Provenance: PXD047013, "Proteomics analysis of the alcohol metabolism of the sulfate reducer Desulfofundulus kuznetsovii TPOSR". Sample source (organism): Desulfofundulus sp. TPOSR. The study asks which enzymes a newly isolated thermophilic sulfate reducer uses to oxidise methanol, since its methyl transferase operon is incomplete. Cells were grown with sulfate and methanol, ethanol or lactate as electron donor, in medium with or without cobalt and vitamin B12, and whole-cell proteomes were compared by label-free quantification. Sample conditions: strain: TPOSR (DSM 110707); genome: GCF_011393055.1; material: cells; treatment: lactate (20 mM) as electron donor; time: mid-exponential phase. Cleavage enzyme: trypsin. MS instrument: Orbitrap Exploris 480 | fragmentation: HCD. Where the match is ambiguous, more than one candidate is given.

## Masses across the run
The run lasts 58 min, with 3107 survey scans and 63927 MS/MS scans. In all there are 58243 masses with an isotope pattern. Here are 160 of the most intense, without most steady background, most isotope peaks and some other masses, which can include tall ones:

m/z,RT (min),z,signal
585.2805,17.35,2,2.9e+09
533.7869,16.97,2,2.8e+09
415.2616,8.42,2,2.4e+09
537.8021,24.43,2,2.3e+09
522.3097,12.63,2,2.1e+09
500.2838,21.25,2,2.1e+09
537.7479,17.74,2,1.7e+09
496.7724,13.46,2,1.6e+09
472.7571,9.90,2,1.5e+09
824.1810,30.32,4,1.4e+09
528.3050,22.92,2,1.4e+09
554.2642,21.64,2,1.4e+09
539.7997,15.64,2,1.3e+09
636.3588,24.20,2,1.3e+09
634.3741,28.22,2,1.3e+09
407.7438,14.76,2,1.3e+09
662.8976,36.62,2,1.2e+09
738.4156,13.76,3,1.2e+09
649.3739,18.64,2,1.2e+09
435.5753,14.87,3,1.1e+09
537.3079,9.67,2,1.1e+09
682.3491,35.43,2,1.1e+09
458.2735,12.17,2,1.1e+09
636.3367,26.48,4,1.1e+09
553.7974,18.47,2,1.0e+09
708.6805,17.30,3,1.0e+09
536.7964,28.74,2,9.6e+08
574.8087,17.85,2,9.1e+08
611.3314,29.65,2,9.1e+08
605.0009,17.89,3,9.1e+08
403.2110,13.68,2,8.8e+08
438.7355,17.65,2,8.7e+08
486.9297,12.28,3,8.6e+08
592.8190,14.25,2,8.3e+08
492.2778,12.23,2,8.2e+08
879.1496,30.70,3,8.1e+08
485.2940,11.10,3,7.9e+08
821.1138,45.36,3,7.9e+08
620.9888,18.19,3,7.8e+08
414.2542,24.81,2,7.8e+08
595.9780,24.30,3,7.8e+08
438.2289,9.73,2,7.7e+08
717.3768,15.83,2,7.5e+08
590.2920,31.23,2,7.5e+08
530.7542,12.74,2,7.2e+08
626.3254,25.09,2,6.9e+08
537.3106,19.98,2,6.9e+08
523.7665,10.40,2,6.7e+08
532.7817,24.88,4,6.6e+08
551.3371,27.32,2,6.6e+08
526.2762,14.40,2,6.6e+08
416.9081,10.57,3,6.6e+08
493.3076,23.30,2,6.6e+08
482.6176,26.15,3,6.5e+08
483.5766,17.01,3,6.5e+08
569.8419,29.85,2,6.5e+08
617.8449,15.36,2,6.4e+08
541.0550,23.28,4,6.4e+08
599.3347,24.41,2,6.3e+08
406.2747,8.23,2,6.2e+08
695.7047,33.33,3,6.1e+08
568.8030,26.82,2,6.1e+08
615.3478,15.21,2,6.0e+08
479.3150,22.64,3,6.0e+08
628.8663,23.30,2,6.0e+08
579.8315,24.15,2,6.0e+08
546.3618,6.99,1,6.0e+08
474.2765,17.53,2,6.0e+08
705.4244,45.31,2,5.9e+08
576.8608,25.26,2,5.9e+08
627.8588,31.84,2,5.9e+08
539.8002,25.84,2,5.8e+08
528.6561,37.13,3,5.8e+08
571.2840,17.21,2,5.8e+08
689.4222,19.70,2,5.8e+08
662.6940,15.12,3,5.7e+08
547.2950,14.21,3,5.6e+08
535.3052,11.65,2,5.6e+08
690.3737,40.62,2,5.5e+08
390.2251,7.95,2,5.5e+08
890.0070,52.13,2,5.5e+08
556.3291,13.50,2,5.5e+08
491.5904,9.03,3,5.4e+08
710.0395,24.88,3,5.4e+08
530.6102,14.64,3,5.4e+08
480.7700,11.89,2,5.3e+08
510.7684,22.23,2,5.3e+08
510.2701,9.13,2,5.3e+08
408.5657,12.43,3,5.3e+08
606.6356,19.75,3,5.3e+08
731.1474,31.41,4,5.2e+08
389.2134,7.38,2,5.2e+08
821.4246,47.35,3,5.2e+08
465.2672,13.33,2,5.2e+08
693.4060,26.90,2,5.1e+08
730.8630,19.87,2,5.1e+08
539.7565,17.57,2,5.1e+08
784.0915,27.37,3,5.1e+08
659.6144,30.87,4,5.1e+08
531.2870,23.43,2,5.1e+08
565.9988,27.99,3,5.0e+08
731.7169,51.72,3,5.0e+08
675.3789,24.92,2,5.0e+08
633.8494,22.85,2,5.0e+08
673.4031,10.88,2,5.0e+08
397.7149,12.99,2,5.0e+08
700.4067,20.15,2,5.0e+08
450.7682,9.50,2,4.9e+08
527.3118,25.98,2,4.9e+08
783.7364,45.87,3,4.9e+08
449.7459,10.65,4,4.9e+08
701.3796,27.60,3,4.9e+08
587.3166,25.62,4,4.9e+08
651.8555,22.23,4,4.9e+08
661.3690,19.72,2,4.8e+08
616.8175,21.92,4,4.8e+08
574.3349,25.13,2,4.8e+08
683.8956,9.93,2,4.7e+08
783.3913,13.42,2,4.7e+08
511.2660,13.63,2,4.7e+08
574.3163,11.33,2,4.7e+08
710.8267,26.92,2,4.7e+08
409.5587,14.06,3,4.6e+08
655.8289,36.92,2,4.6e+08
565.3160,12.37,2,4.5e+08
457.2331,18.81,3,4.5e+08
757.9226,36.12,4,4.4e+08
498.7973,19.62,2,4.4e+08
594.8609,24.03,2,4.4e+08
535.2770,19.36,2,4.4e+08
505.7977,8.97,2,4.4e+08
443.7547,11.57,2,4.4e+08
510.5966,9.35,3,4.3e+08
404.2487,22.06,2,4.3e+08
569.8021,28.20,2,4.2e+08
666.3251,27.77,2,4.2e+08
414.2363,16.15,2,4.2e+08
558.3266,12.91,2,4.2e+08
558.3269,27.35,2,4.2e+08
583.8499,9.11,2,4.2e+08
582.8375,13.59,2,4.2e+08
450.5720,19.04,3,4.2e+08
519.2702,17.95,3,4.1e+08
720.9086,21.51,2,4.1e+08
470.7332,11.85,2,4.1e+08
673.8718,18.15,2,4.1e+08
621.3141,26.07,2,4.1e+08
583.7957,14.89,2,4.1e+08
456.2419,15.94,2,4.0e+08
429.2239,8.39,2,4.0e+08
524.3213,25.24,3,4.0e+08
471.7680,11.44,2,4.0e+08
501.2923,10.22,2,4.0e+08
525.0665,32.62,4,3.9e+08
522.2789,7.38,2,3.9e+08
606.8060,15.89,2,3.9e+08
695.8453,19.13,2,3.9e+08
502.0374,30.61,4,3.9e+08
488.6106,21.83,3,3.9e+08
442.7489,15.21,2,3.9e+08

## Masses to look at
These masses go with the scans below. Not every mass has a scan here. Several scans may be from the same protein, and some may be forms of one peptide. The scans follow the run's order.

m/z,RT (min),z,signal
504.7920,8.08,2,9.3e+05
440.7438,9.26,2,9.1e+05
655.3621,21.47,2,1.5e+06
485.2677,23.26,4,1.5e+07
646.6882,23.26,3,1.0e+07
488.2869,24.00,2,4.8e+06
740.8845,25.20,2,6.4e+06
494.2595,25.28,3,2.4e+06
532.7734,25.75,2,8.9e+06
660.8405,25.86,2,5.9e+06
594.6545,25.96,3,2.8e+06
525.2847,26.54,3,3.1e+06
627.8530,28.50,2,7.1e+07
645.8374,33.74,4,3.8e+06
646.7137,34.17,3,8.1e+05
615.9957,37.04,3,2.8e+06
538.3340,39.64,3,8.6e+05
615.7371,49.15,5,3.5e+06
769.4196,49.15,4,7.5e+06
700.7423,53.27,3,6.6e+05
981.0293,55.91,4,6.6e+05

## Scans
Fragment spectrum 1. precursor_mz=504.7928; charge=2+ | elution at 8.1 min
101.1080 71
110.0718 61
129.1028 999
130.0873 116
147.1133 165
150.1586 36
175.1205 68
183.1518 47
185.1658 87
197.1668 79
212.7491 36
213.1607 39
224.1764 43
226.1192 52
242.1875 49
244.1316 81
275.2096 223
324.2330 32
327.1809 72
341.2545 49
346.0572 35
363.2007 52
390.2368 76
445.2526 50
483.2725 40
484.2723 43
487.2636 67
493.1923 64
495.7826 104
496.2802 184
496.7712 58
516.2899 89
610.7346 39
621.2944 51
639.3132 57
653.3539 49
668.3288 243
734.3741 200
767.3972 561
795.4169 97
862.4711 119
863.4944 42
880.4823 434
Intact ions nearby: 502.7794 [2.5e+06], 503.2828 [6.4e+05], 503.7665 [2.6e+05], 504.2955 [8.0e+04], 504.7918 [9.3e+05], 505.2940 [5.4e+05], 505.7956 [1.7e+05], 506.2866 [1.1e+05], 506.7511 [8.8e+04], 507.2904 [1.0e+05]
Fragment ions: 129.1028: y1-H2O | 767.3972: y6 | 880.4823: y7 | 668.3288: y5 | 275.2096: y2 | 734.3741: b6 | 496.2802: precursor-NH3++ | 147.1133: y1 | 862.4711: b7 | 130.0873: y1-NH3 | 495.7826: precursor-H2O++ | 185.1658: int LV-CO | 244.1316: y4-H2O++ | 390.2368: y3 | 101.1080: a1 | 493.1923: int VYDD | 242.1875: b2 | 341.2545: b3 | 224.1764: b2-H2O | 213.1607: int LV | 324.2330: b3-NH3
Putative peptide: KLVYDDKK
How sure: 99%
Other possibilities: nothing close
Source protein: Glycyl radical protein (GFC01_15735, A0A6N7IUB7, Desulfofundulus thermobenzoicus)

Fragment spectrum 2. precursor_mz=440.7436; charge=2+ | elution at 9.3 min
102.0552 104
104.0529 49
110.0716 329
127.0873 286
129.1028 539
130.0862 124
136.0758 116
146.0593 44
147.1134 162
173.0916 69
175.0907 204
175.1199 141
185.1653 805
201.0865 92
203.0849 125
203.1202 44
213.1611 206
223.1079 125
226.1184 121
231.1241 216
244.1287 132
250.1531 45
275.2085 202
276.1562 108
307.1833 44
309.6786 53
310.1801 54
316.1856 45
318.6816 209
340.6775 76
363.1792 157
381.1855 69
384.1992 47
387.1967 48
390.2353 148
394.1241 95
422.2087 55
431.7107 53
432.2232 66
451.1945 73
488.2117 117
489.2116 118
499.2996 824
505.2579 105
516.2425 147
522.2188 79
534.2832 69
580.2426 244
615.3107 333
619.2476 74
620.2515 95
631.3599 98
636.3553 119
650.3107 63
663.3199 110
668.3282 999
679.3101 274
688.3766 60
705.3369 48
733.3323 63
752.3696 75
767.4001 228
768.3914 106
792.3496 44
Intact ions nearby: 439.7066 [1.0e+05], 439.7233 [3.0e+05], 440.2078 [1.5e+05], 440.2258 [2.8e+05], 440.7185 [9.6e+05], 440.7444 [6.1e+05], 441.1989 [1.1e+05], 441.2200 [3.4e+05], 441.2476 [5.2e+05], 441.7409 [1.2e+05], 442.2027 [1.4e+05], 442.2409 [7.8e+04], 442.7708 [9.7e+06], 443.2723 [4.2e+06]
Against scan 1, this peptide measures about 128.10 Da lighter. Recurring here: that scan's y1, y2, y3, y5 and y6. Shifted by that mass: that scan's b3 to 213.1611 (b2 here).
Fragment ions: 668.3282: y5 | 185.1653: a2 | 129.1028: y1-H2O | 767.4001: y6 | 213.1611: b2 | 275.2085: y2 | 147.1134: y1 | 390.2353: y3 | 244.1287: y4-H2O++ | 130.0862: y1-NH3 | 136.0758: imm(Y) | 505.2579: y4 | 394.1241: int YDD | 522.2188: int YDDK | 432.2232: precursor-NH3++ | 650.3107: y5-H2O | 384.1992: y6++
Putative peptide: LVYDDKK
How sure: 99%
Other possibilities: nothing close
Source protein: Glycyl radical protein (GFC01_15735, A0A6N7IUB7, Desulfofundulus thermobenzoicus)

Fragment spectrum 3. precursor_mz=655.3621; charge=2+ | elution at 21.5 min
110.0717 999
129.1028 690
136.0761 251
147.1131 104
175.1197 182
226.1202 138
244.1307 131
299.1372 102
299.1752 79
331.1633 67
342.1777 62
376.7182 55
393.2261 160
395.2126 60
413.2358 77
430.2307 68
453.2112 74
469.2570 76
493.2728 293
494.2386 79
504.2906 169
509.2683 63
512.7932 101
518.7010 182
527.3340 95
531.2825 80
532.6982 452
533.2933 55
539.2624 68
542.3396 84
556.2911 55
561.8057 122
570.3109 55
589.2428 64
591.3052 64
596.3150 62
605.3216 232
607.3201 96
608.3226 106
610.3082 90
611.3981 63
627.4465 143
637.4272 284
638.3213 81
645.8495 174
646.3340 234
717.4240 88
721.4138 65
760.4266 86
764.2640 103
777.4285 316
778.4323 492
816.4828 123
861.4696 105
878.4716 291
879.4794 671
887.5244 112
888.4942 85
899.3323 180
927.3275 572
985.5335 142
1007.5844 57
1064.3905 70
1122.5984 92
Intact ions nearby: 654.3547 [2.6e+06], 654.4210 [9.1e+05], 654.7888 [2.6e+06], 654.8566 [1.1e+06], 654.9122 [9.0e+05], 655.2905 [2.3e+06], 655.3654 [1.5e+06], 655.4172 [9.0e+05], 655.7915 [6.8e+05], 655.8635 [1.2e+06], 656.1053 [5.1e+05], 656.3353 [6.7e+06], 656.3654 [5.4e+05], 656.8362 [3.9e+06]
Fragment ions: 110.0717: imm(H) | 129.1028: y1-H2O | 777.4285: b8 | 646.3340: b7-H2O | 816.4828: y8 | 887.5244: y9 | 147.1131: y1 | 512.7932: y10++ | 1122.5984: y11-NH3 | 717.4240: y7 | 494.2386: b5 | 533.2933: y5 | 570.3109: y11++
Putative peptide: GLDHAVALEGSLK
How sure: 99%
Other possibilities: nothing close
Source protein: Glutamine--fructose-6-phosphate aminotransferase [isomerizing] (glmS, A0A1M6E4Q7, Desulfofundulus thermosubterraneus)

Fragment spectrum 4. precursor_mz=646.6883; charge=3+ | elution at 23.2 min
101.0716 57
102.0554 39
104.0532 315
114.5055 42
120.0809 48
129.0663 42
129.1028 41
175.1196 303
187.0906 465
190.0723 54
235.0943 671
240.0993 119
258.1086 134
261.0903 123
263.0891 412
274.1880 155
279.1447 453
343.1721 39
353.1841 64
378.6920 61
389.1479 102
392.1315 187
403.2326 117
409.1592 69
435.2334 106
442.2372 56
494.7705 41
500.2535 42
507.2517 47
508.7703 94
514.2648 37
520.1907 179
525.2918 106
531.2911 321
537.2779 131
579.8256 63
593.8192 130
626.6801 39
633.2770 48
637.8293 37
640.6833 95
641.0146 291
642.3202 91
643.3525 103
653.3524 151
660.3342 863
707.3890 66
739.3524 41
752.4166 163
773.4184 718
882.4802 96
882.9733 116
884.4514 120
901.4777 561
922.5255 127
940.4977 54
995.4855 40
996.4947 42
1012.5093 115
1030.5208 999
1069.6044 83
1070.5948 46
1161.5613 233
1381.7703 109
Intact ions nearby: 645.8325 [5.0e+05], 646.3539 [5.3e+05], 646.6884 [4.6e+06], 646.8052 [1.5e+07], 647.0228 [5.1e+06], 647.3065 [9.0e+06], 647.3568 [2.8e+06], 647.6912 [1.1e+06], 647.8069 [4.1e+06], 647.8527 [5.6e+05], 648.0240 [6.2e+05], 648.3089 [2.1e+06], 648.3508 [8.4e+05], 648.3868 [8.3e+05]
Fragment ions: 279.1447: b4++ | 175.1196: y1 | 641.0146: precursor-NH3+++ | 752.4166: y7 | 653.3524: y6 | 537.2779: b9++ | 593.8192: b10++ | 922.5255: y9 | 882.9733: y16-NH3++ | 1381.7703: y13 | 435.2334: b7++ | 525.2918: y5 | 643.3525: b11++ | 882.4802: b16++ | 640.6833: precursor-H2O+++ | 508.7703: b8++ | 1069.6044: y10 | 707.3890: b12++ | 378.6920: b6++ | 101.0716: imm(Q) | 120.0809: imm(F) | 500.2535: b8-NH3++ | 739.3524: b6-NH3 | 343.1721: b5++ | 102.0554: imm(E)
Putative peptide: RREDQALFGIVQGGVHR
How sure: 99%
Other possibilities: nothing close
Source protein: Queuine tRNA-ribosyltransferase (tgt, A0A1M6H7G1, Desulfofundulus thermosubterraneus)
Probable co-eluting peptide: MMEQIEQEVR (2+, m/z 646.81): 263.0891: b2 | 274.1880: y2 | 392.1315: b3 | 403.2326: y3 | 520.1907: b4 | 531.2911: y4 | 633.2770: b5 | 660.3342: y5 | 773.4184: y6 | 901.4777: y7 | 1030.5208: y8 | 1161.5613: y9

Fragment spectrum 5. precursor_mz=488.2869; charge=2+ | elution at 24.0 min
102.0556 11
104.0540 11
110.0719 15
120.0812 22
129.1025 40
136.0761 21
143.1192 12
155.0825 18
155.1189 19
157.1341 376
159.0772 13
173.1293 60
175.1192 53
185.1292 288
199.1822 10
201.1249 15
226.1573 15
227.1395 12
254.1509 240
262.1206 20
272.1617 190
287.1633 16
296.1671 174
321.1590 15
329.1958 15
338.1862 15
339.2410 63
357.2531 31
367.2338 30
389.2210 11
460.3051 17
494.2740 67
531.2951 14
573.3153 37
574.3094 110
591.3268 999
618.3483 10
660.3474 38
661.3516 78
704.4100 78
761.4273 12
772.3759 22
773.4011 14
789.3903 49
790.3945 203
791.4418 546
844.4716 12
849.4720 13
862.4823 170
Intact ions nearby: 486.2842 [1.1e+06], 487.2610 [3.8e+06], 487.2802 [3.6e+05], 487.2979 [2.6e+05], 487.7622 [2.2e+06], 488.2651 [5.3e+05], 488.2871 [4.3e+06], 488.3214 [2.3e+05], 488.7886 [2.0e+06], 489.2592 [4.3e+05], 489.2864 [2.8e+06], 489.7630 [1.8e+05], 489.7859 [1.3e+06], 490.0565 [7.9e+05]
Fragment ions: 591.3268: y5 | 791.4418: y7 | 157.1341: a2 | 185.1292: b2 | 254.1509: b3-H2O | 272.1617: b3 | 296.1671: y5++ | 862.4823: y8 | 704.4100: y6 | 494.2740: y4 | 173.1293: int SL-CO | 175.1192: y1 | 367.2338: b4-H2O | 136.0761: imm(Y) | 155.0825: int PG | 338.1862: y2 | 321.1590: y2-NH3 | 201.1249: int SL | 159.0772: int AS | 844.4716: y8-H2O
Putative peptide: LASLPGVYR
How sure: 99%
Other possibilities: nothing close
Source protein: Putative Mg2+ transporter-C (MgtC) family protein (SAMN02745219_00302, A0A1M6B487, Desulfofundulus thermosubterraneus)

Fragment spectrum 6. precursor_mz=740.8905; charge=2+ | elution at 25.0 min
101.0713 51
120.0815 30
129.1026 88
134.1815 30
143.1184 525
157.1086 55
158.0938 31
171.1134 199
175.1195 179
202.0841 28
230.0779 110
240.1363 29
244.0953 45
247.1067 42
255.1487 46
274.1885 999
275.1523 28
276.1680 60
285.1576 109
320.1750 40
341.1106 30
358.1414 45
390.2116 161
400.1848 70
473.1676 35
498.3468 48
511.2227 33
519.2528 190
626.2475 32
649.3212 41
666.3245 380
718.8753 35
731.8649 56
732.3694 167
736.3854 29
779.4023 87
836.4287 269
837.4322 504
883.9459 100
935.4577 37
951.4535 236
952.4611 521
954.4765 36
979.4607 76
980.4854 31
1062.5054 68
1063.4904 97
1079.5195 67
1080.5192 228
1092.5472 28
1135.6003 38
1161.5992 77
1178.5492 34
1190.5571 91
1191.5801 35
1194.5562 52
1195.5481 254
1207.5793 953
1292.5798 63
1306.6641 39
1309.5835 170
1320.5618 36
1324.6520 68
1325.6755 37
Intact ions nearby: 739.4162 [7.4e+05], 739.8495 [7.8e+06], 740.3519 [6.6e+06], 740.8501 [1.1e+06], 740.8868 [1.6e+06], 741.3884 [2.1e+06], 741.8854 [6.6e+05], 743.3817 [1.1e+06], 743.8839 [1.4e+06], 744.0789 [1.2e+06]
Fragment ions: 274.1885: y2 | 1207.5793: b11 | 175.1195: y1 | 732.3694: precursor-NH3++ | 1190.5571: b11-NH3 | 1161.5992: y11 | 979.4607: b9 | 1324.6520: y12 | 731.8649: precursor-H2O++ | 157.1086: y1-H2O | 244.0953: int GGE | 320.1750: b2 | 1306.6641: b12 | 158.0938: y1-NH3 | 120.0815: imm(F) | 736.3854: b6 | 1092.5472: b10
Putative peptide: RYPTAFGGELDVR
How sure: 90%
Other possibilities: nothing close
Source protein: Glycyl radical protein (GFC01_15735, A0A6N7IUB7, Desulfofundulus thermobenzoicus)
Probable co-eluting peptide: GINDQDGIFENTR (2+, m/z 739.85): 171.1134: b2 | 276.1680: y2 | 285.1576: b3 | 390.2116: y3 | 400.1848: b4 | 519.2528: y4 | 666.3245: y5 | 779.4023: y6 | 836.4287: y7 | 951.4535: y8 | 1079.5195: y9

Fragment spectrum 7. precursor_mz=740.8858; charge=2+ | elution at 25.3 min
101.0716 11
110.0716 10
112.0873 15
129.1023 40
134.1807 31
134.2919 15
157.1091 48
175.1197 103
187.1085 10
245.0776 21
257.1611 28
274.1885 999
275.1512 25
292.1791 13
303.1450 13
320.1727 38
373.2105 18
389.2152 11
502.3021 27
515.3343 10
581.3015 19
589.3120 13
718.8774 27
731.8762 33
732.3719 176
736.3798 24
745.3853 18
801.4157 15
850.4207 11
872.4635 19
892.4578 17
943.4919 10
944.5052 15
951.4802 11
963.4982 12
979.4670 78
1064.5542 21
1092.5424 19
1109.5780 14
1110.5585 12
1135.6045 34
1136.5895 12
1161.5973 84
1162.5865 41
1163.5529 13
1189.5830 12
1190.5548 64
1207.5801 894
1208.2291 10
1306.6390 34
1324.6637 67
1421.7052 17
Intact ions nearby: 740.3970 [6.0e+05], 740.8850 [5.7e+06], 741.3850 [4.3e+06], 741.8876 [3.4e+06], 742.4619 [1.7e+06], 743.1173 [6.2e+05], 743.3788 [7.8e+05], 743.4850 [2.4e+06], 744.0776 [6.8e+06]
Same precursor as scan 6 and at about the same time. The peaks in common include scan 6's b9, b10, b11, b12, y1, y2, y11 and y12.
Fragment ions: 274.1885: y2 | 1207.5801: b11 | 732.3719: precursor-NH3++ | 175.1197: y1 | 1161.5973: y11 | 979.4670: b9 | 1324.6637: y12 | 1190.5548: b11-NH3 | 157.1091: y1-H2O | 320.1727: b2 | 1306.6390: b12 | 731.8762: precursor-H2O++ | 257.1611: y2-NH3 | 502.3021: y4 | 736.3798: b6 | 1064.5542: y10 | 1092.5424: b10 | 581.3015: y11++ | 745.3853: y7 | 892.4578: y8 | 112.0873: imm(R-NH3) | 303.1450: b2-NH3 | 292.1791: a2 | 589.3120: b5 | 963.4982: y9 | 1189.5830: b11-H2O | 389.2152: y3 | 850.4207: b8
Putative peptide: RYPTAFGGELDVR
How sure: 99%
Other possibilities: nothing close
Source protein: Glycyl radical protein (GFC01_15735, A0A6N7IUB7, Desulfofundulus thermobenzoicus)

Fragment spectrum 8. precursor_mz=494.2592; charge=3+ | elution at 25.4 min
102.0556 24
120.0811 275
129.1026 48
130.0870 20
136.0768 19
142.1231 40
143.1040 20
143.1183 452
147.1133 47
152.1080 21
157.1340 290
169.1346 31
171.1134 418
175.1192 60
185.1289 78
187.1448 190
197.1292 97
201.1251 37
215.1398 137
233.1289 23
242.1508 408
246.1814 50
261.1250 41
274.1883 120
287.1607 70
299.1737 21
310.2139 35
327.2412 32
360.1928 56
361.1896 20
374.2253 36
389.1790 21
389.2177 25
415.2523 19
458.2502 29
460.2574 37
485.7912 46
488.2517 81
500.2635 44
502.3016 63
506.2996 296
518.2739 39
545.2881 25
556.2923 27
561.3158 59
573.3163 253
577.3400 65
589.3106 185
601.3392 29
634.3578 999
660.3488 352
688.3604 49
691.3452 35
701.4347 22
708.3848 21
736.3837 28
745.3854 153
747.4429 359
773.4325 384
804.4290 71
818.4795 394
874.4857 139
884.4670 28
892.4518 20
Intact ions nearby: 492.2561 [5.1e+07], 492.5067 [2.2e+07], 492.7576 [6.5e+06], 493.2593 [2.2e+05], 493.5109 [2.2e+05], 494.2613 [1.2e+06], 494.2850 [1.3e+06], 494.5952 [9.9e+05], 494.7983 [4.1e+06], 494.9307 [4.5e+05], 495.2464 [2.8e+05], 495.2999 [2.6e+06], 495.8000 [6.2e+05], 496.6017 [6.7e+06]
The same neutral mass as scan 7, at another charge and at about the same time. Recurring here: that scan's b5, b6, y1, y2, y3, y4, y7 and y8.
Fragment ions: 120.0811: imm(F) | 589.3106: b5 | 745.3854: y7 | 274.1883: y2 | 488.2517: precursor-H2O+++ | 502.3016: y4 | 175.1192: y1 | 561.3158: a5 | 688.3604: y6 | 500.2635: b4-H2O | 518.2739: b4 | 736.3837: b6 | 389.2177: y3 | 102.0556: imm(E) | 708.3848: a6 | 892.4518: y8 | 136.0768: imm(Y)
Putative peptide: RYPTAFGGELDVR
How sure: 99%
Other possibilities: nothing close
Source protein: Glycyl radical protein (GFC01_15735, A0A6N7IUB7, Desulfofundulus thermobenzoicus)
Probable co-eluting peptide: GLAIGAPYVK (2+, m/z 494.80): 147.1133: y1 | 171.1134: b2 | 242.1508: b3 | 246.1814: y2 | 506.2996: y4 | 577.3400: y5 | 634.3578: y6 | 747.4429: y7 | 818.4795: y8

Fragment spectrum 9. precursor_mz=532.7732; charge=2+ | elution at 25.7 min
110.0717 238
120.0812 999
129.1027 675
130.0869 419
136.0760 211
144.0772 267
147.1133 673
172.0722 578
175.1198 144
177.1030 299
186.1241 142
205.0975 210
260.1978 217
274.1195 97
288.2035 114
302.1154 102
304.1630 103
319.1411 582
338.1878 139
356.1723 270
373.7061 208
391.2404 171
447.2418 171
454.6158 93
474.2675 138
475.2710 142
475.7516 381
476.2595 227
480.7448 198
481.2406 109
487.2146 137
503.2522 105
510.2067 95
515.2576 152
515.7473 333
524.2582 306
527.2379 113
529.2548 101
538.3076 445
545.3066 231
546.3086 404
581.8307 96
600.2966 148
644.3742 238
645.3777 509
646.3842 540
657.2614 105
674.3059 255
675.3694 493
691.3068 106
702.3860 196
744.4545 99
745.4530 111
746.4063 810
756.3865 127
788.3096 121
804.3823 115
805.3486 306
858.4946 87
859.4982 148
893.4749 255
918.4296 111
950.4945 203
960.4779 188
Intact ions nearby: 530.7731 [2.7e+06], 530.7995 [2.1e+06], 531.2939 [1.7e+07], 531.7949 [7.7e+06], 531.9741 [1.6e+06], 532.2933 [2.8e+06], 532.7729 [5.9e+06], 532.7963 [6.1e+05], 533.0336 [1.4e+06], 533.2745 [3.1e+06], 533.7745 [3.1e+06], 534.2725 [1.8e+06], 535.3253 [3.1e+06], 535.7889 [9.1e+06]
Fragment ions: 120.0812: imm(F) | 746.4063: y6 | 129.1027: y1-H2O | 147.1133: y1 | 319.1411: b3 | 172.0722: b2 | 675.3694: y5 | 538.3076: y4 | 130.0869: y1-NH3 | 475.7516: y8++ | 805.3486: b7 | 524.2582: precursor-NH3++ | 177.1030: int GF-CO | 356.1723: int FAH | 144.0772: a2 | 674.3059: b6 | 893.4749: y7 | 110.0717: imm(H) | 260.1978: y2 | 205.0975: int GF | 373.7061: y6++ | 950.4945: y8 | 447.2418: y7++ | 391.2404: y3 | 338.1878: y5++ | 487.2146: int AHFM | 527.2379: b5 | 918.4296: b8 | 302.1154: b3-NH3 | 510.2067: b5-NH3
Putative peptide: NGFAHFMLK
How sure: 99%
Other possibilities: nothing close
Source protein: Glutamine--fructose-6-phosphate aminotransferase [isomerizing] (glmS, A0A1M6E4Q7, Desulfofundulus thermosubterraneus)

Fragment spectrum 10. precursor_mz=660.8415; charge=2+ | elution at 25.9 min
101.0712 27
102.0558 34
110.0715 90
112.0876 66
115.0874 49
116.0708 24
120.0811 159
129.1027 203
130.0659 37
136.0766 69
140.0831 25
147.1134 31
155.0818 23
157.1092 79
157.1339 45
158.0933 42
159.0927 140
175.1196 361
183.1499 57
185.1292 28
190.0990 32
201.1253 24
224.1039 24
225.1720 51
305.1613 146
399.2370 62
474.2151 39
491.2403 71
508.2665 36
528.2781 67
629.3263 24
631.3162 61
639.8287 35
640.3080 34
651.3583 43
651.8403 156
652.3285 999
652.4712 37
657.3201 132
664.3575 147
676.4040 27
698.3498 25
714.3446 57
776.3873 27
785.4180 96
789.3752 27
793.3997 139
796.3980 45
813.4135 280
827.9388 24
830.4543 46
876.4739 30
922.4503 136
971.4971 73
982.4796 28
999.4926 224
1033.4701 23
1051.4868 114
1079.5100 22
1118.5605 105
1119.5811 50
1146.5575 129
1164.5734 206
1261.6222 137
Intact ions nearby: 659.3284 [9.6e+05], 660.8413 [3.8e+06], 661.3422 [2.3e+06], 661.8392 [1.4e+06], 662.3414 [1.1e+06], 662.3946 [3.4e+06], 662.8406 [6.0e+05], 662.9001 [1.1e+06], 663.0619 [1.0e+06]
Fragment ions: 652.3285: precursor-NH3++ | 175.1196: y1 | 813.4135: b7 | 999.4926: b8 | 1164.5734: y9 | 120.0811: imm(F) | 651.8403: precursor-H2O++ | 664.3575: y5 | 305.1613: y2-NH3 | 159.0927: imm(W) | 793.3997: y6 | 922.4503: y7 | 657.3201: b5 | 1146.5575: b9 | 1051.4868: y8 | 1118.5605: a9 | 785.4180: a7 | 157.1092: y1-H2O | 971.4971: a8 | 491.2403: y3-NH3 | 528.2781: b4 | 112.0876: imm(R-NH3) | 399.2370: b3 | 714.3446: b6 | 158.0933: y1-NH3 | 508.2665: y3 | 102.0558: imm(E) | 629.3263: a5 | 1033.4701: y8-H2O
Putative peptide: RIEEEGVWFR
How sure: 99%
Other possibilities: nothing close
Source protein: Queuine tRNA-ribosyltransferase (tgt, A0A1M6H7G1, Desulfofundulus thermosubterraneus)

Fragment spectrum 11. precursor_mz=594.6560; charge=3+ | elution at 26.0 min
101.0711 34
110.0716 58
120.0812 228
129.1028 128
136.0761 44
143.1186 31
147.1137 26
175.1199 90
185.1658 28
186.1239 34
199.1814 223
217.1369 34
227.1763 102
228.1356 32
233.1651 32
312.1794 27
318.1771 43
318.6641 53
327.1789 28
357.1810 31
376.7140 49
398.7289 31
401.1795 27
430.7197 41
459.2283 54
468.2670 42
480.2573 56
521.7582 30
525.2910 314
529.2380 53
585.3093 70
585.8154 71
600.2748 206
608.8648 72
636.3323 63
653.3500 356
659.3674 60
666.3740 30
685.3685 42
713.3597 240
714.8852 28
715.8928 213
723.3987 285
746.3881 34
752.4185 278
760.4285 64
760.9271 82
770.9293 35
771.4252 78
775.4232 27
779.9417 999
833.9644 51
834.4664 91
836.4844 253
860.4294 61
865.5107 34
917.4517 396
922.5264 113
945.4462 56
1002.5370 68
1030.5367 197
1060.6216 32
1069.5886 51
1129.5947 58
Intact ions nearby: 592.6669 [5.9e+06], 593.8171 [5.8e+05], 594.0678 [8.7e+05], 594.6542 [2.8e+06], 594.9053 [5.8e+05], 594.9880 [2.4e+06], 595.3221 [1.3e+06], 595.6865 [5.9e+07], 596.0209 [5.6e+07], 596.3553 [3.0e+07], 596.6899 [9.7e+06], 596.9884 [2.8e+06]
Against scan 4, this peptide measures about 156.10 Da lighter. Shared peaks include scan 4's y1, y5, y6, y7, y9 and y10. Shifted by that mass, divided by the ion's charge: that scan's b7++ to 357.1810 (b6++ here), b8++ to 430.7197 (b7++ here), b9++ to 459.2283 (b8++ here).
Fragment ions: 917.4517: b8 | 653.3500: y6 | 525.2910: y5 | 752.4185: y7 | 713.3597: b6 | 120.0812: imm(F) | 600.2748: b5 | 1030.5367: b9 | 922.5264: y9 | 175.1199: y1 | 1002.5370: a9 | 860.4294: b7 | 110.0716: imm(H) | 1129.5947: b10 | 459.2283: b8++ | 529.2380: b4 | 318.6641: y6-NH3++ | 1069.5886: y10 | 376.7140: y7++ | 468.2670: y4 | 685.3685: a6 | 430.7197: b7++ | 865.5107: y8 | 101.0711: imm(Q) | 228.1356: int VQ | 357.1810: b6++ | 327.1789: y6++ | 401.1795: b3 | 312.1794: y2
Putative peptide: REDQALFGIVQGGVHR
How sure: 99%
Other possibilities: nothing close
Source protein: Queuine tRNA-ribosyltransferase (tgt, A0A1M6H7G1, Desulfofundulus thermosubterraneus)

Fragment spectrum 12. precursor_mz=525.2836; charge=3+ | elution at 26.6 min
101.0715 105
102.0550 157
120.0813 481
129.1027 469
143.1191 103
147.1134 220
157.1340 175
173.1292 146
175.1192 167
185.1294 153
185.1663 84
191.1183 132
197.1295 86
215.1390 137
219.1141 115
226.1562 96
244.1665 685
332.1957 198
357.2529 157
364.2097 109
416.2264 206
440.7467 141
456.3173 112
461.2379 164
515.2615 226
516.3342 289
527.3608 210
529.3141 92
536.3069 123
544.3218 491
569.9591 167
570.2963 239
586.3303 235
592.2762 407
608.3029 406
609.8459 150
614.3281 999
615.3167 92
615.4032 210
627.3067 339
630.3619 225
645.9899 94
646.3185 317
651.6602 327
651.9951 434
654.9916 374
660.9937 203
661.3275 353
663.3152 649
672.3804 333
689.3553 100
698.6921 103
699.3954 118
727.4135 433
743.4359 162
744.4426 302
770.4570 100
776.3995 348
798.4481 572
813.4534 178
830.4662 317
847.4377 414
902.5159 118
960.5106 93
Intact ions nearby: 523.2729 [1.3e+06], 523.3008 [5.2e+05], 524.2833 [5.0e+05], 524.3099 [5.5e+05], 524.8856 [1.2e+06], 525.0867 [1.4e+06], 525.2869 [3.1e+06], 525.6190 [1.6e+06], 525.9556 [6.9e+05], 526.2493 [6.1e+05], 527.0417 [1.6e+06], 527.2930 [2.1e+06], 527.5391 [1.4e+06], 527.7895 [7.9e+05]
Fragment ions: 614.3281: b6 | 663.3152: y6 | 798.4481: b8 | 129.1027: y1-H2O | 727.4135: b7 | 847.4377: y8 | 592.2762: y5 | 776.3995: y7 | 586.3303: a6 | 515.2615: b5 | 147.1134: y1 | 332.1957: y3 | 461.2379: y4 | 102.0550: imm(E) | 364.2097: b7++ | 101.0715: imm(Q) | 770.4570: a8
Putative peptide: ARDATVIALAMEGQK
How sure: 99%
Other possibilities: nothing close
Source protein: Glutamine--fructose-6-phosphate aminotransferase [isomerizing] (glmS, A0A1M6E4Q7, Desulfofundulus thermosubterraneus)

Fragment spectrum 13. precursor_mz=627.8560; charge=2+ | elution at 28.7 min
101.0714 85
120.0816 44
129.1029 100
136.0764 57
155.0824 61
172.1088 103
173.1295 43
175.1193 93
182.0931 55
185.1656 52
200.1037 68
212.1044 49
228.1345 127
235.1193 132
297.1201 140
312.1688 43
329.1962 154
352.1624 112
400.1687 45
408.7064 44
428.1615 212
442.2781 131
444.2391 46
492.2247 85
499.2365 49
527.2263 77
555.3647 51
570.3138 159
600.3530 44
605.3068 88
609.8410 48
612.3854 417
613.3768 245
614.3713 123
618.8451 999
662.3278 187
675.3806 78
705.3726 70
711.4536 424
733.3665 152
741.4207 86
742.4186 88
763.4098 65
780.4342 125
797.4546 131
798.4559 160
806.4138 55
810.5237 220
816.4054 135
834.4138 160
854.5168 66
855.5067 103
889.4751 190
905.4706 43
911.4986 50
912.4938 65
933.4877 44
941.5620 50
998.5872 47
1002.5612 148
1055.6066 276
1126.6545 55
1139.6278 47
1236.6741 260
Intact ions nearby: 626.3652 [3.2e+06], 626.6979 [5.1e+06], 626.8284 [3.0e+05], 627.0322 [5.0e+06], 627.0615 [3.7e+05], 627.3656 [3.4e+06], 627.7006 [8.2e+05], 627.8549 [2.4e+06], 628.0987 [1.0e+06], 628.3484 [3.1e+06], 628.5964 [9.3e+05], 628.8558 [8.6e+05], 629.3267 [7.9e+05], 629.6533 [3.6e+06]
Fragment ions: 618.8451: precursor-H2O++ | 711.4536: y7 | 612.3854: y6 | 1055.6066: y11 | 810.5237: y8 | 428.1615: b5-NH3 | 329.1962: y3 | 297.1201: b4-NH3 | 442.2781: y4 | 172.1088: a2 | 175.1193: y1 | 101.0714: a1 | 527.2263: b6-NH3 | 200.1037: b2 | 155.0824: int PG | 182.0931: b2-H2O | 1126.6545: y12 | 555.3647: y5 | 941.5620: y9 | 998.5872: y10 | 312.1688: y3-NH3
Putative peptide: QAGGMVVGILPGR
How sure: 99%
Other possibilities: nothing close
Source protein: TIGR00725 family protein (SAMN02745219_03076, A0A1M6L7T7, Desulfofundulus thermosubterraneus)
Probable co-eluting peptide: RGDYLGATVQVIPHITNEIKER (4+, m/z 628.10): 492.2247: b4 | 605.3068: b5 | 662.3278: b6 | 733.3665: b7 | 834.4138: b8 | 889.4751: y7 | 933.4877: b9 | 1002.5612: y8 | 1139.6278: y9 | 1236.6741: y10

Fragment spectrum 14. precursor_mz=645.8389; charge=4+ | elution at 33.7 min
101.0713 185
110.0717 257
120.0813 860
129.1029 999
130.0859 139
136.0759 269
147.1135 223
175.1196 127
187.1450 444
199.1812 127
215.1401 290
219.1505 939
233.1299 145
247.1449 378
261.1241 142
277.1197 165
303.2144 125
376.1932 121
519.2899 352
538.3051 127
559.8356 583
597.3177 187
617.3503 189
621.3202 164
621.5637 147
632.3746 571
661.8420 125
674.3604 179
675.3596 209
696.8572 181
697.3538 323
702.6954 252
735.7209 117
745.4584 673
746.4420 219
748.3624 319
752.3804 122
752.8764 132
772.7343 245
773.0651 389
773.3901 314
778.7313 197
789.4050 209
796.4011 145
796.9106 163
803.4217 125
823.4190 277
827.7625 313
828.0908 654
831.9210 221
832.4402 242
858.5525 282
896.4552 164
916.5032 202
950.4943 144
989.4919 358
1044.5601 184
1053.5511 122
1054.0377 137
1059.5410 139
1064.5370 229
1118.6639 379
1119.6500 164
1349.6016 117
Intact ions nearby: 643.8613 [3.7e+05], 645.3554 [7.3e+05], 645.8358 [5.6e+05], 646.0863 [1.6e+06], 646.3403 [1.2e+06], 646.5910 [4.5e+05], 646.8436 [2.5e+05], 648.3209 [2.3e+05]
Relative to scan 9, the neutral mass is about 1515.79 Da heavier. Recurring here: that scan's y1, y4, y5 and y8.
Fragment ions: 129.1029: y1-H2O | 219.1505: a2 | 120.0813: imm(F) | 828.0908: y21+++ 13C | 247.1449: b2 | 989.4919: b8 | 827.7625: y21+++ | 823.4190: y15-NH3++ | 110.0717: imm(H) | 702.6954: y18+++ | 1064.5370: y9 | 147.1135: y1 | 831.9210: y15++ | 675.3596: y5 | 778.7313: y20+++ | 101.0713: imm(Q) | 696.8572: y12++ | 896.4552: y16++ | 621.3202: b11-H2O++ | 796.4011: y14++ | 950.4943: y8 | 130.0859: y1-NH3 | 752.8764: y13-NH3++ 13C | 538.3051: y4 | 752.3804: y13-NH3++ | 1053.5511: y18++ | 376.1932: b3 | 735.7209: y19+++
Putative peptide: VFEVKWEAAQAEKNGFAHFMLK
How sure: 90%
Other possibilities: nothing close
Source protein: Glutamine--fructose-6-phosphate aminotransferase [isomerizing] (glmS, A0A1M6E4Q7, Desulfofundulus thermosubterraneus)

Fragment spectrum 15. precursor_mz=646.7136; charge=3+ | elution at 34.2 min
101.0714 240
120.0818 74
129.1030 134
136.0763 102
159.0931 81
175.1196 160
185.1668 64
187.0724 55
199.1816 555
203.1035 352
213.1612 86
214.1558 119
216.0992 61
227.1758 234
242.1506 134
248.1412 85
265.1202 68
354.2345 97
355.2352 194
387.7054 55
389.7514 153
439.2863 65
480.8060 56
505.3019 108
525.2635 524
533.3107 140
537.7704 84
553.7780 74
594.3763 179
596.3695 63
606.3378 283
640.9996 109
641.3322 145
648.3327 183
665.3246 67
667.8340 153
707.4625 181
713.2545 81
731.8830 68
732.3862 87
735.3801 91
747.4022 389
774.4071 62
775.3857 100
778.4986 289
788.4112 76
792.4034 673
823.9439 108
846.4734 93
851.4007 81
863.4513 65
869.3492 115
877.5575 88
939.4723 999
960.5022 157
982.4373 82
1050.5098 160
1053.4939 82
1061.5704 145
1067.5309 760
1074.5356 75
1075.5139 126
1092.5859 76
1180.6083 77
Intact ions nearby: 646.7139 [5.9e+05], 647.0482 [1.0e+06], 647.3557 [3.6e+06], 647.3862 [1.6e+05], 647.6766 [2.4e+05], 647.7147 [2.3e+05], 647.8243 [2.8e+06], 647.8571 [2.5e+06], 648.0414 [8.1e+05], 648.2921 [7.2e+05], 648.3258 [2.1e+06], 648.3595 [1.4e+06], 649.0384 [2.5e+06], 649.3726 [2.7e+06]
Fragment ions: 747.4022: y7 | 778.4986: b8 | 648.3327: y6 | 707.4625: b7 | 594.3763: b6 | 175.1196: y1 | 960.5022: y9 | 389.7514: b8++ | 1061.5704: y10 | 533.3107: y5 | 242.1506: int LGA | 354.2345: b7++ | 846.4734: y8 | 877.5575: b9 | 439.2863: b9++ | 596.3695: b12++ | 480.8060: b10-H2O++
Putative peptide: RLGAPVLAVTNVVDSSIAR
How sure: 99%
Other possibilities: nothing close
Source protein: Glutamine--fructose-6-phosphate aminotransferase [isomerizing] (glmS, A0A1M6E4Q7, Desulfofundulus thermosubterraneus)

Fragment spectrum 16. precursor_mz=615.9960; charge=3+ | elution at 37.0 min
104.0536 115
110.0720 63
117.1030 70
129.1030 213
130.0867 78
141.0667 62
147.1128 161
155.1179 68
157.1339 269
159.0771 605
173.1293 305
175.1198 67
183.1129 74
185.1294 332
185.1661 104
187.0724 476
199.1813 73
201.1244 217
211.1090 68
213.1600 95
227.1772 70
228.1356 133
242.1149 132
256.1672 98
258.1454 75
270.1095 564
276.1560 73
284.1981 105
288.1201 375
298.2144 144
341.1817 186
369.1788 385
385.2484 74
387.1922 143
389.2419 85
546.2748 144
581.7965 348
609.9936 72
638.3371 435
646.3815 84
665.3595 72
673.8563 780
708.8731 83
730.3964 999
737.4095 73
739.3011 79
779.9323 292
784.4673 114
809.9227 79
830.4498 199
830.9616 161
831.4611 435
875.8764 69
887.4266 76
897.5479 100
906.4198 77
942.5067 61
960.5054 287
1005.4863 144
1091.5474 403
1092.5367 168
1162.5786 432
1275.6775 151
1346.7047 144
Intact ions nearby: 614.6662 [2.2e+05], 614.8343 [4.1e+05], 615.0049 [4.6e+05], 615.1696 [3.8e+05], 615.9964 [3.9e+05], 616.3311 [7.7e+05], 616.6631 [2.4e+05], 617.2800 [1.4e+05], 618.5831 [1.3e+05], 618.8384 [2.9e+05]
Fragment ions: 730.3964: y13++ | 673.8563: y12++ | 159.0771: a2 | 270.1095: b3-H2O | 187.0724: b2 | 638.3371: y11++ | 831.4611: y7 | 1162.5786: y10 | 1091.5474: y9 | 369.1788: b4-H2O | 288.1201: b3 | 581.7965: y10++ | 185.1294: int IA | 173.1293: int TV-CO | 779.9323: y14++ | 960.5054: y8 | 157.1339: int IA-CO | 201.1244: int TV | 129.1030: y1-H2O | 830.4498: y15++ | 147.1128: y1 | 1275.6775: y11 | 546.2748: y9++ | 1346.7047: y12 | 298.2144: int IAL | 387.1922: b4 | 104.0536: imm(M) | 284.1981: int VIA | 185.1661: int VI-CO | 256.1672: int ALA | 213.1600: int VI | 389.2419: y3 | 646.3815: y5 | 130.0867: y1-NH3 | 258.1454: y2-H2O | 385.2484: int ATVI | 183.1129: int TV-H2O | 276.1560: y2 | 609.9936: precursor-H2O+++
Putative peptide: DATVIALAMEGQKELEK
How sure: 99%
Other possibilities: nothing close
Source protein: Glutamine--fructose-6-phosphate aminotransferase [isomerizing] (glmS, A0A1M6E4Q7, Desulfofundulus thermosubterraneus)

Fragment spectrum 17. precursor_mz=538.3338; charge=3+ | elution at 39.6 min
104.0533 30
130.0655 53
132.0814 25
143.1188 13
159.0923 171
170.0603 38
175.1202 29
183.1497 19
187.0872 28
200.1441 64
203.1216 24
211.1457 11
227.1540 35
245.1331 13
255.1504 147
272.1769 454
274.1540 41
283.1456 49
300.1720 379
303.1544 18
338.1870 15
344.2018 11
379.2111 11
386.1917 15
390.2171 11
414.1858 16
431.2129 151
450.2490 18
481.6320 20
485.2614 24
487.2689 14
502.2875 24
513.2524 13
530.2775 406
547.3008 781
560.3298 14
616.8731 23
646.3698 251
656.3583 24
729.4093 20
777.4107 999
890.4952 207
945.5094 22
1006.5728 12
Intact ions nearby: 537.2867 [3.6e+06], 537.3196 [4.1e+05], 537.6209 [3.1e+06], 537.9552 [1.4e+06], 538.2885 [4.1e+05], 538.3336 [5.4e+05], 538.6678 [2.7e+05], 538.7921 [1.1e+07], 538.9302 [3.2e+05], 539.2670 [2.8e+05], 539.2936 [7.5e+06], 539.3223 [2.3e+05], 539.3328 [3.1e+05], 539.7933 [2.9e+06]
Fragment ions: 175.1202: y1 | 616.8731: y11++ | 481.6320: y13+++ | 338.1870: y2 | 560.3298: y10++ | 143.1188: a2 | 1006.5728: y9 | 390.2171: y6++
Putative peptide: AVPILLGGLAKLEYR
How sure: 90%
Other possibilities: nothing close
Source protein: Glutamine--fructose-6-phosphate aminotransferase [isomerizing] (glmS, A0A1M6E4Q7, Desulfofundulus thermosubterraneus)
Probable co-eluting peptide: WLMVPAFGR (2+, m/z 538.79): 300.1720: b2 | 379.2111: y3 | 431.2129: b3 | 450.2490: y4 | 530.2775: b4 | 547.3008: y5 | 646.3698: y6 | 777.4107: y7 | 890.4952: y8

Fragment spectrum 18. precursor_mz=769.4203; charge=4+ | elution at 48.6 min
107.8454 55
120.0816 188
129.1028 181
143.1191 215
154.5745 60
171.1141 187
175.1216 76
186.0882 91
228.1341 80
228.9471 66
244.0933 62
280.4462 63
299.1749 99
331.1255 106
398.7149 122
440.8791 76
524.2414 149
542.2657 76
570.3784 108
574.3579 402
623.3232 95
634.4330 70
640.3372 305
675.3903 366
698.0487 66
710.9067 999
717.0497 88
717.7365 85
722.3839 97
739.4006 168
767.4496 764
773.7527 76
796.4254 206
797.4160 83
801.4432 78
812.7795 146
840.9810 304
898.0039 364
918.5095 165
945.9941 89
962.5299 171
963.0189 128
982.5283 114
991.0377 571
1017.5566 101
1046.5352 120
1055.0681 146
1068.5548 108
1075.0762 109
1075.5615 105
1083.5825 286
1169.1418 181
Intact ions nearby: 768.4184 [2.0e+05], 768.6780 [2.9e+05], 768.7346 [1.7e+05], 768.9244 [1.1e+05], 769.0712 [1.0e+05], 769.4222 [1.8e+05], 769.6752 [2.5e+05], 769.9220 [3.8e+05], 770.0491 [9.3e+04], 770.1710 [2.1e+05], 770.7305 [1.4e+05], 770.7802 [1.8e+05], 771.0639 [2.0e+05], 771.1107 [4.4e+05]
Fragment ions: 710.9067: y13++ | 767.4496: y14++ | 991.0377: y18++ | 574.3579: y10++ | 675.3903: y12++ | 898.0039: y16++ | 640.3372: b6 | 840.9810: y15++ | 1083.5825: y20++ | 143.1191: int GL-CO | 796.4254: b8 | 120.0816: imm(F) | 171.1141: int GL | 962.5299: y17++ | 739.4006: b7 | 524.2414: b5-NH3 | 1055.0681: y19++ | 982.5283: y18-NH3++ | 1075.0762: y20-NH3++ | 331.1255: b3 | 299.1749: int LGQ | 186.0882: int GQ | 228.1341: int GLG | 175.1216: y1 | 244.0933: b2
Putative peptide: QDSPLVVGLGQGENFLASDIPALLAHTRR
How sure: 99%
Other possibilities: nothing close
Source protein: Glutamine--fructose-6-phosphate aminotransferase [isomerizing] (glmS, A0A1M6E4Q7, Desulfofundulus thermosubterraneus)

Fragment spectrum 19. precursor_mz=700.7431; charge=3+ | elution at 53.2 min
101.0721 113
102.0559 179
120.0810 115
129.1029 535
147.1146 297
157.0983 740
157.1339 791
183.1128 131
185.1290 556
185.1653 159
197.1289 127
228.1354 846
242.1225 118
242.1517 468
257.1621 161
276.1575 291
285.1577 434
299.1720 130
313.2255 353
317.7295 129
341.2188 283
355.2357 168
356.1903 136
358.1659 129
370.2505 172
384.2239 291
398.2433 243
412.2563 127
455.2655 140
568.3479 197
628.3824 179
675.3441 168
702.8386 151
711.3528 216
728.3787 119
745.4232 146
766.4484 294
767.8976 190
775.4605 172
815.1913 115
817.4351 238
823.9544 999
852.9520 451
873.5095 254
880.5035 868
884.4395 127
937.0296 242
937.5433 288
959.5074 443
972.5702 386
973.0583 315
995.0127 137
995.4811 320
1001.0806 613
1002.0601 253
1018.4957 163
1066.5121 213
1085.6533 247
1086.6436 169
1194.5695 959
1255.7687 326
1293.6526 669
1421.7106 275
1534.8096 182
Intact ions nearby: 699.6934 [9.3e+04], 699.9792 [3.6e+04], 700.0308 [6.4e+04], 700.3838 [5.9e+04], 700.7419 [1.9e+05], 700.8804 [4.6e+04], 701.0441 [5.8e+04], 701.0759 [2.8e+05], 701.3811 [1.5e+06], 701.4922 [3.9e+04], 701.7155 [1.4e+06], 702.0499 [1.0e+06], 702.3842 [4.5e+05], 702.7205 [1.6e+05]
Fragment ions: 823.9544: y14++ | 880.5035: y15++ | 228.1354: b3 | 157.0983: b2 | 1001.0806: y18++ | 129.1029: a2 | 972.5702: y8 | 313.2255: a4 | 1255.7687: y11 | 147.1146: y1 | 766.4484: y13++ | 276.1575: y2 | 341.2188: b4 | 873.5095: y7 | 1085.6533: y9 | 937.0296: y16++ | 102.0559: imm(E) | 628.3824: y11++ | 355.2357: int GALL | 745.4232: y6 | 358.1659: int LDE | 884.4395: b9-H2O | 728.3787: y6-NH3 | 120.0810: imm(F)
Putative peptide: VGALLDEFGLIVKNIEIEK
How sure: 99%
Other possibilities: nothing close
Source protein: Putative Mg2+ transporter-C (MgtC) family protein (SAMN02745219_00302, A0A1M6B487, Desulfofundulus thermosubterraneus)
Probable co-eluting peptide: LAGGVAVIQVGAATETEMKEK (3+, m/z 701.38): 185.1290: b2 | 242.1517: b3 | 299.1720: b4 | 398.2433: b5 | 568.3479: b7 | 995.4811: y8 | 1066.5121: y9 | 1194.5695: y11 | 1421.7106: y13

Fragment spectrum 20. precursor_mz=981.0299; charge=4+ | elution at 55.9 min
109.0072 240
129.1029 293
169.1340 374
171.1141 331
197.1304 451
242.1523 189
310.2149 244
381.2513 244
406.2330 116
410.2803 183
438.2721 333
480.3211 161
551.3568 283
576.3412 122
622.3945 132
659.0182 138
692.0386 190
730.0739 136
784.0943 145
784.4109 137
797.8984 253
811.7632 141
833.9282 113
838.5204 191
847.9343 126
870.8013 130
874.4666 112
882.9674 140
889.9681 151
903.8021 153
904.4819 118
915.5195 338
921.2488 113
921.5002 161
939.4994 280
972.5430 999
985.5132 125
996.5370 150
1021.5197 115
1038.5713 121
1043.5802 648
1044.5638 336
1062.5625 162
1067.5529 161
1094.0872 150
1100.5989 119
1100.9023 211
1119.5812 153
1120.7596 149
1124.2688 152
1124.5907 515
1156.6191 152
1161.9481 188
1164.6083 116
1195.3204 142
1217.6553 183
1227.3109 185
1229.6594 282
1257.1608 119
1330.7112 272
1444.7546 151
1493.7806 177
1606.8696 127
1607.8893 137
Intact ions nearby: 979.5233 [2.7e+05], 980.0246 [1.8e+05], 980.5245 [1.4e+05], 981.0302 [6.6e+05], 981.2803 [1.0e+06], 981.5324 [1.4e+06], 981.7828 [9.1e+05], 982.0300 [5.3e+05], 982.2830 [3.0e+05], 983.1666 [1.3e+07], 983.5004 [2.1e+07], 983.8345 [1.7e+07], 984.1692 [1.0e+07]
Fragment ions: 972.5430: y10 | 1043.5802: y11 | 915.5195: y9 | 438.2721: b5 | 171.1141: b2 | 129.1029: y1-H2O | 551.3568: b6 | 1229.6594: y12 | 1330.7112: y13 | 381.2513: int APVL | 310.2149: int PVL | 242.1523: b3 | 1161.9481: y33+++ | 1227.3109: y35+++ | 410.2803: a5 | 1493.7806: y14 | 480.3211: int PVLAV | 1067.5529: y30+++ | 1124.2688: y32+++ | 1607.8893: b17 | 622.3945: b7 | 1606.8696: y15 | 576.3412: y6 | 406.2330: y4
Putative peptide: LGAPVLAVTNVVDSSIAREADHVLYTWAGPEIAVASTK
How sure: 90%
Other possibilities: nothing close
Source protein: Glutamine--fructose-6-phosphate aminotransferase [isomerizing] (glmS, A0A1M6E4Q7, Desulfofundulus thermosubterraneus)

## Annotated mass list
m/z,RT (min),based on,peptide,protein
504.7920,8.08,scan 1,KLVYDDKK,Glycyl radical protein (A0A6N7IUB7)
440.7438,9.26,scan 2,LVYDDKK,Glycyl radical protein (A0A6N7IUB7)
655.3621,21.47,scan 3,GLDHAVALEGSLK,glmS
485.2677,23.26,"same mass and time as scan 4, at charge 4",RREDQALFGIVQGGVHR,tgt
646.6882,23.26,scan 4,RREDQALFGIVQGGVHR,tgt
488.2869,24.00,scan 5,LASLPGVYR,Putative Mg2+ transporter-C (MgtC) family protein (A0A1M6B487)
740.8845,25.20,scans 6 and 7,RYPTAFGGELDVR,Glycyl radical protein (A0A6N7IUB7)
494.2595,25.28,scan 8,RYPTAFGGELDVR,Glycyl radical protein (A0A6N7IUB7)
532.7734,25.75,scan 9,NGFAHFMLK,glmS
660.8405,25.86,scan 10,RIEEEGVWFR,tgt
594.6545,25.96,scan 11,REDQALFGIVQGGVHR,tgt
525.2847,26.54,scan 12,ARDATVIALAMEGQK,glmS
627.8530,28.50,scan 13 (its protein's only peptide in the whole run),QAGGMVVGILPGR,TIGR00725 family protein (A0A1M6L7T7) (rests on one peptide)
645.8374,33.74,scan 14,VFEVKWEAAQAEKNGFAHFMLK,glmS
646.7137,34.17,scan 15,RLGAPVLAVTNVVDSSIAR,glmS
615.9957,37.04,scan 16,DATVIALAMEGQKELEK,glmS
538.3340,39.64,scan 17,AVPILLGGLAKLEYR,glmS
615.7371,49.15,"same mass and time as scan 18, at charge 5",QDSPLVVGLGQGENFLASDIPALLAHTRR,glmS
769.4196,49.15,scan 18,QDSPLVVGLGQGENFLASDIPALLAHTRR,glmS
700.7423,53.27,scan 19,VGALLDEFGLIVKNIEIEK,Putative Mg2+ transporter-C (MgtC) family protein (A0A1M6B487)
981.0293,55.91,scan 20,LGAPVLAVTNVVDSSIAREADHVLYTWAGPEIAVASTK,glmS

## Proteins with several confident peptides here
- Scans 1, 2, 6, 7 and 8: 3 peptides of Glycyl radical protein (GFC01_15735, A0A6N7IUB7, Desulfofundulus thermobenzoicus). These scans cover residues 605-612 and 666-678 of its 829 residues.
- Scans 3, 9, 12, 14, 15, 16, 17, 18 and 20: 9 peptides of Glutamine--fructose-6-phosphate aminotransferase [isomerizing] (glmS, A0A1M6E4Q7, Desulfofundulus thermosubterraneus). These scans cover residues 13-27, 174-202, 233-254, 365-403, 474-486 and 539-557 of its 609 residues.
- Scans 4, 10 and 11: 3 peptides of Queuine tRNA-ribosyltransferase (tgt, A0A1M6H7G1, Desulfofundulus thermosubterraneus). These scans cover residues 107-116 and 178-194 of its 370 residues.
- Scans 5 and 19: 2 peptides of Putative Mg2+ transporter-C (MgtC) family protein (SAMN02745219_00302, A0A1M6B487, Desulfofundulus thermosubterraneus). These scans cover residues 164-182 and 210-218 of its 224 residues.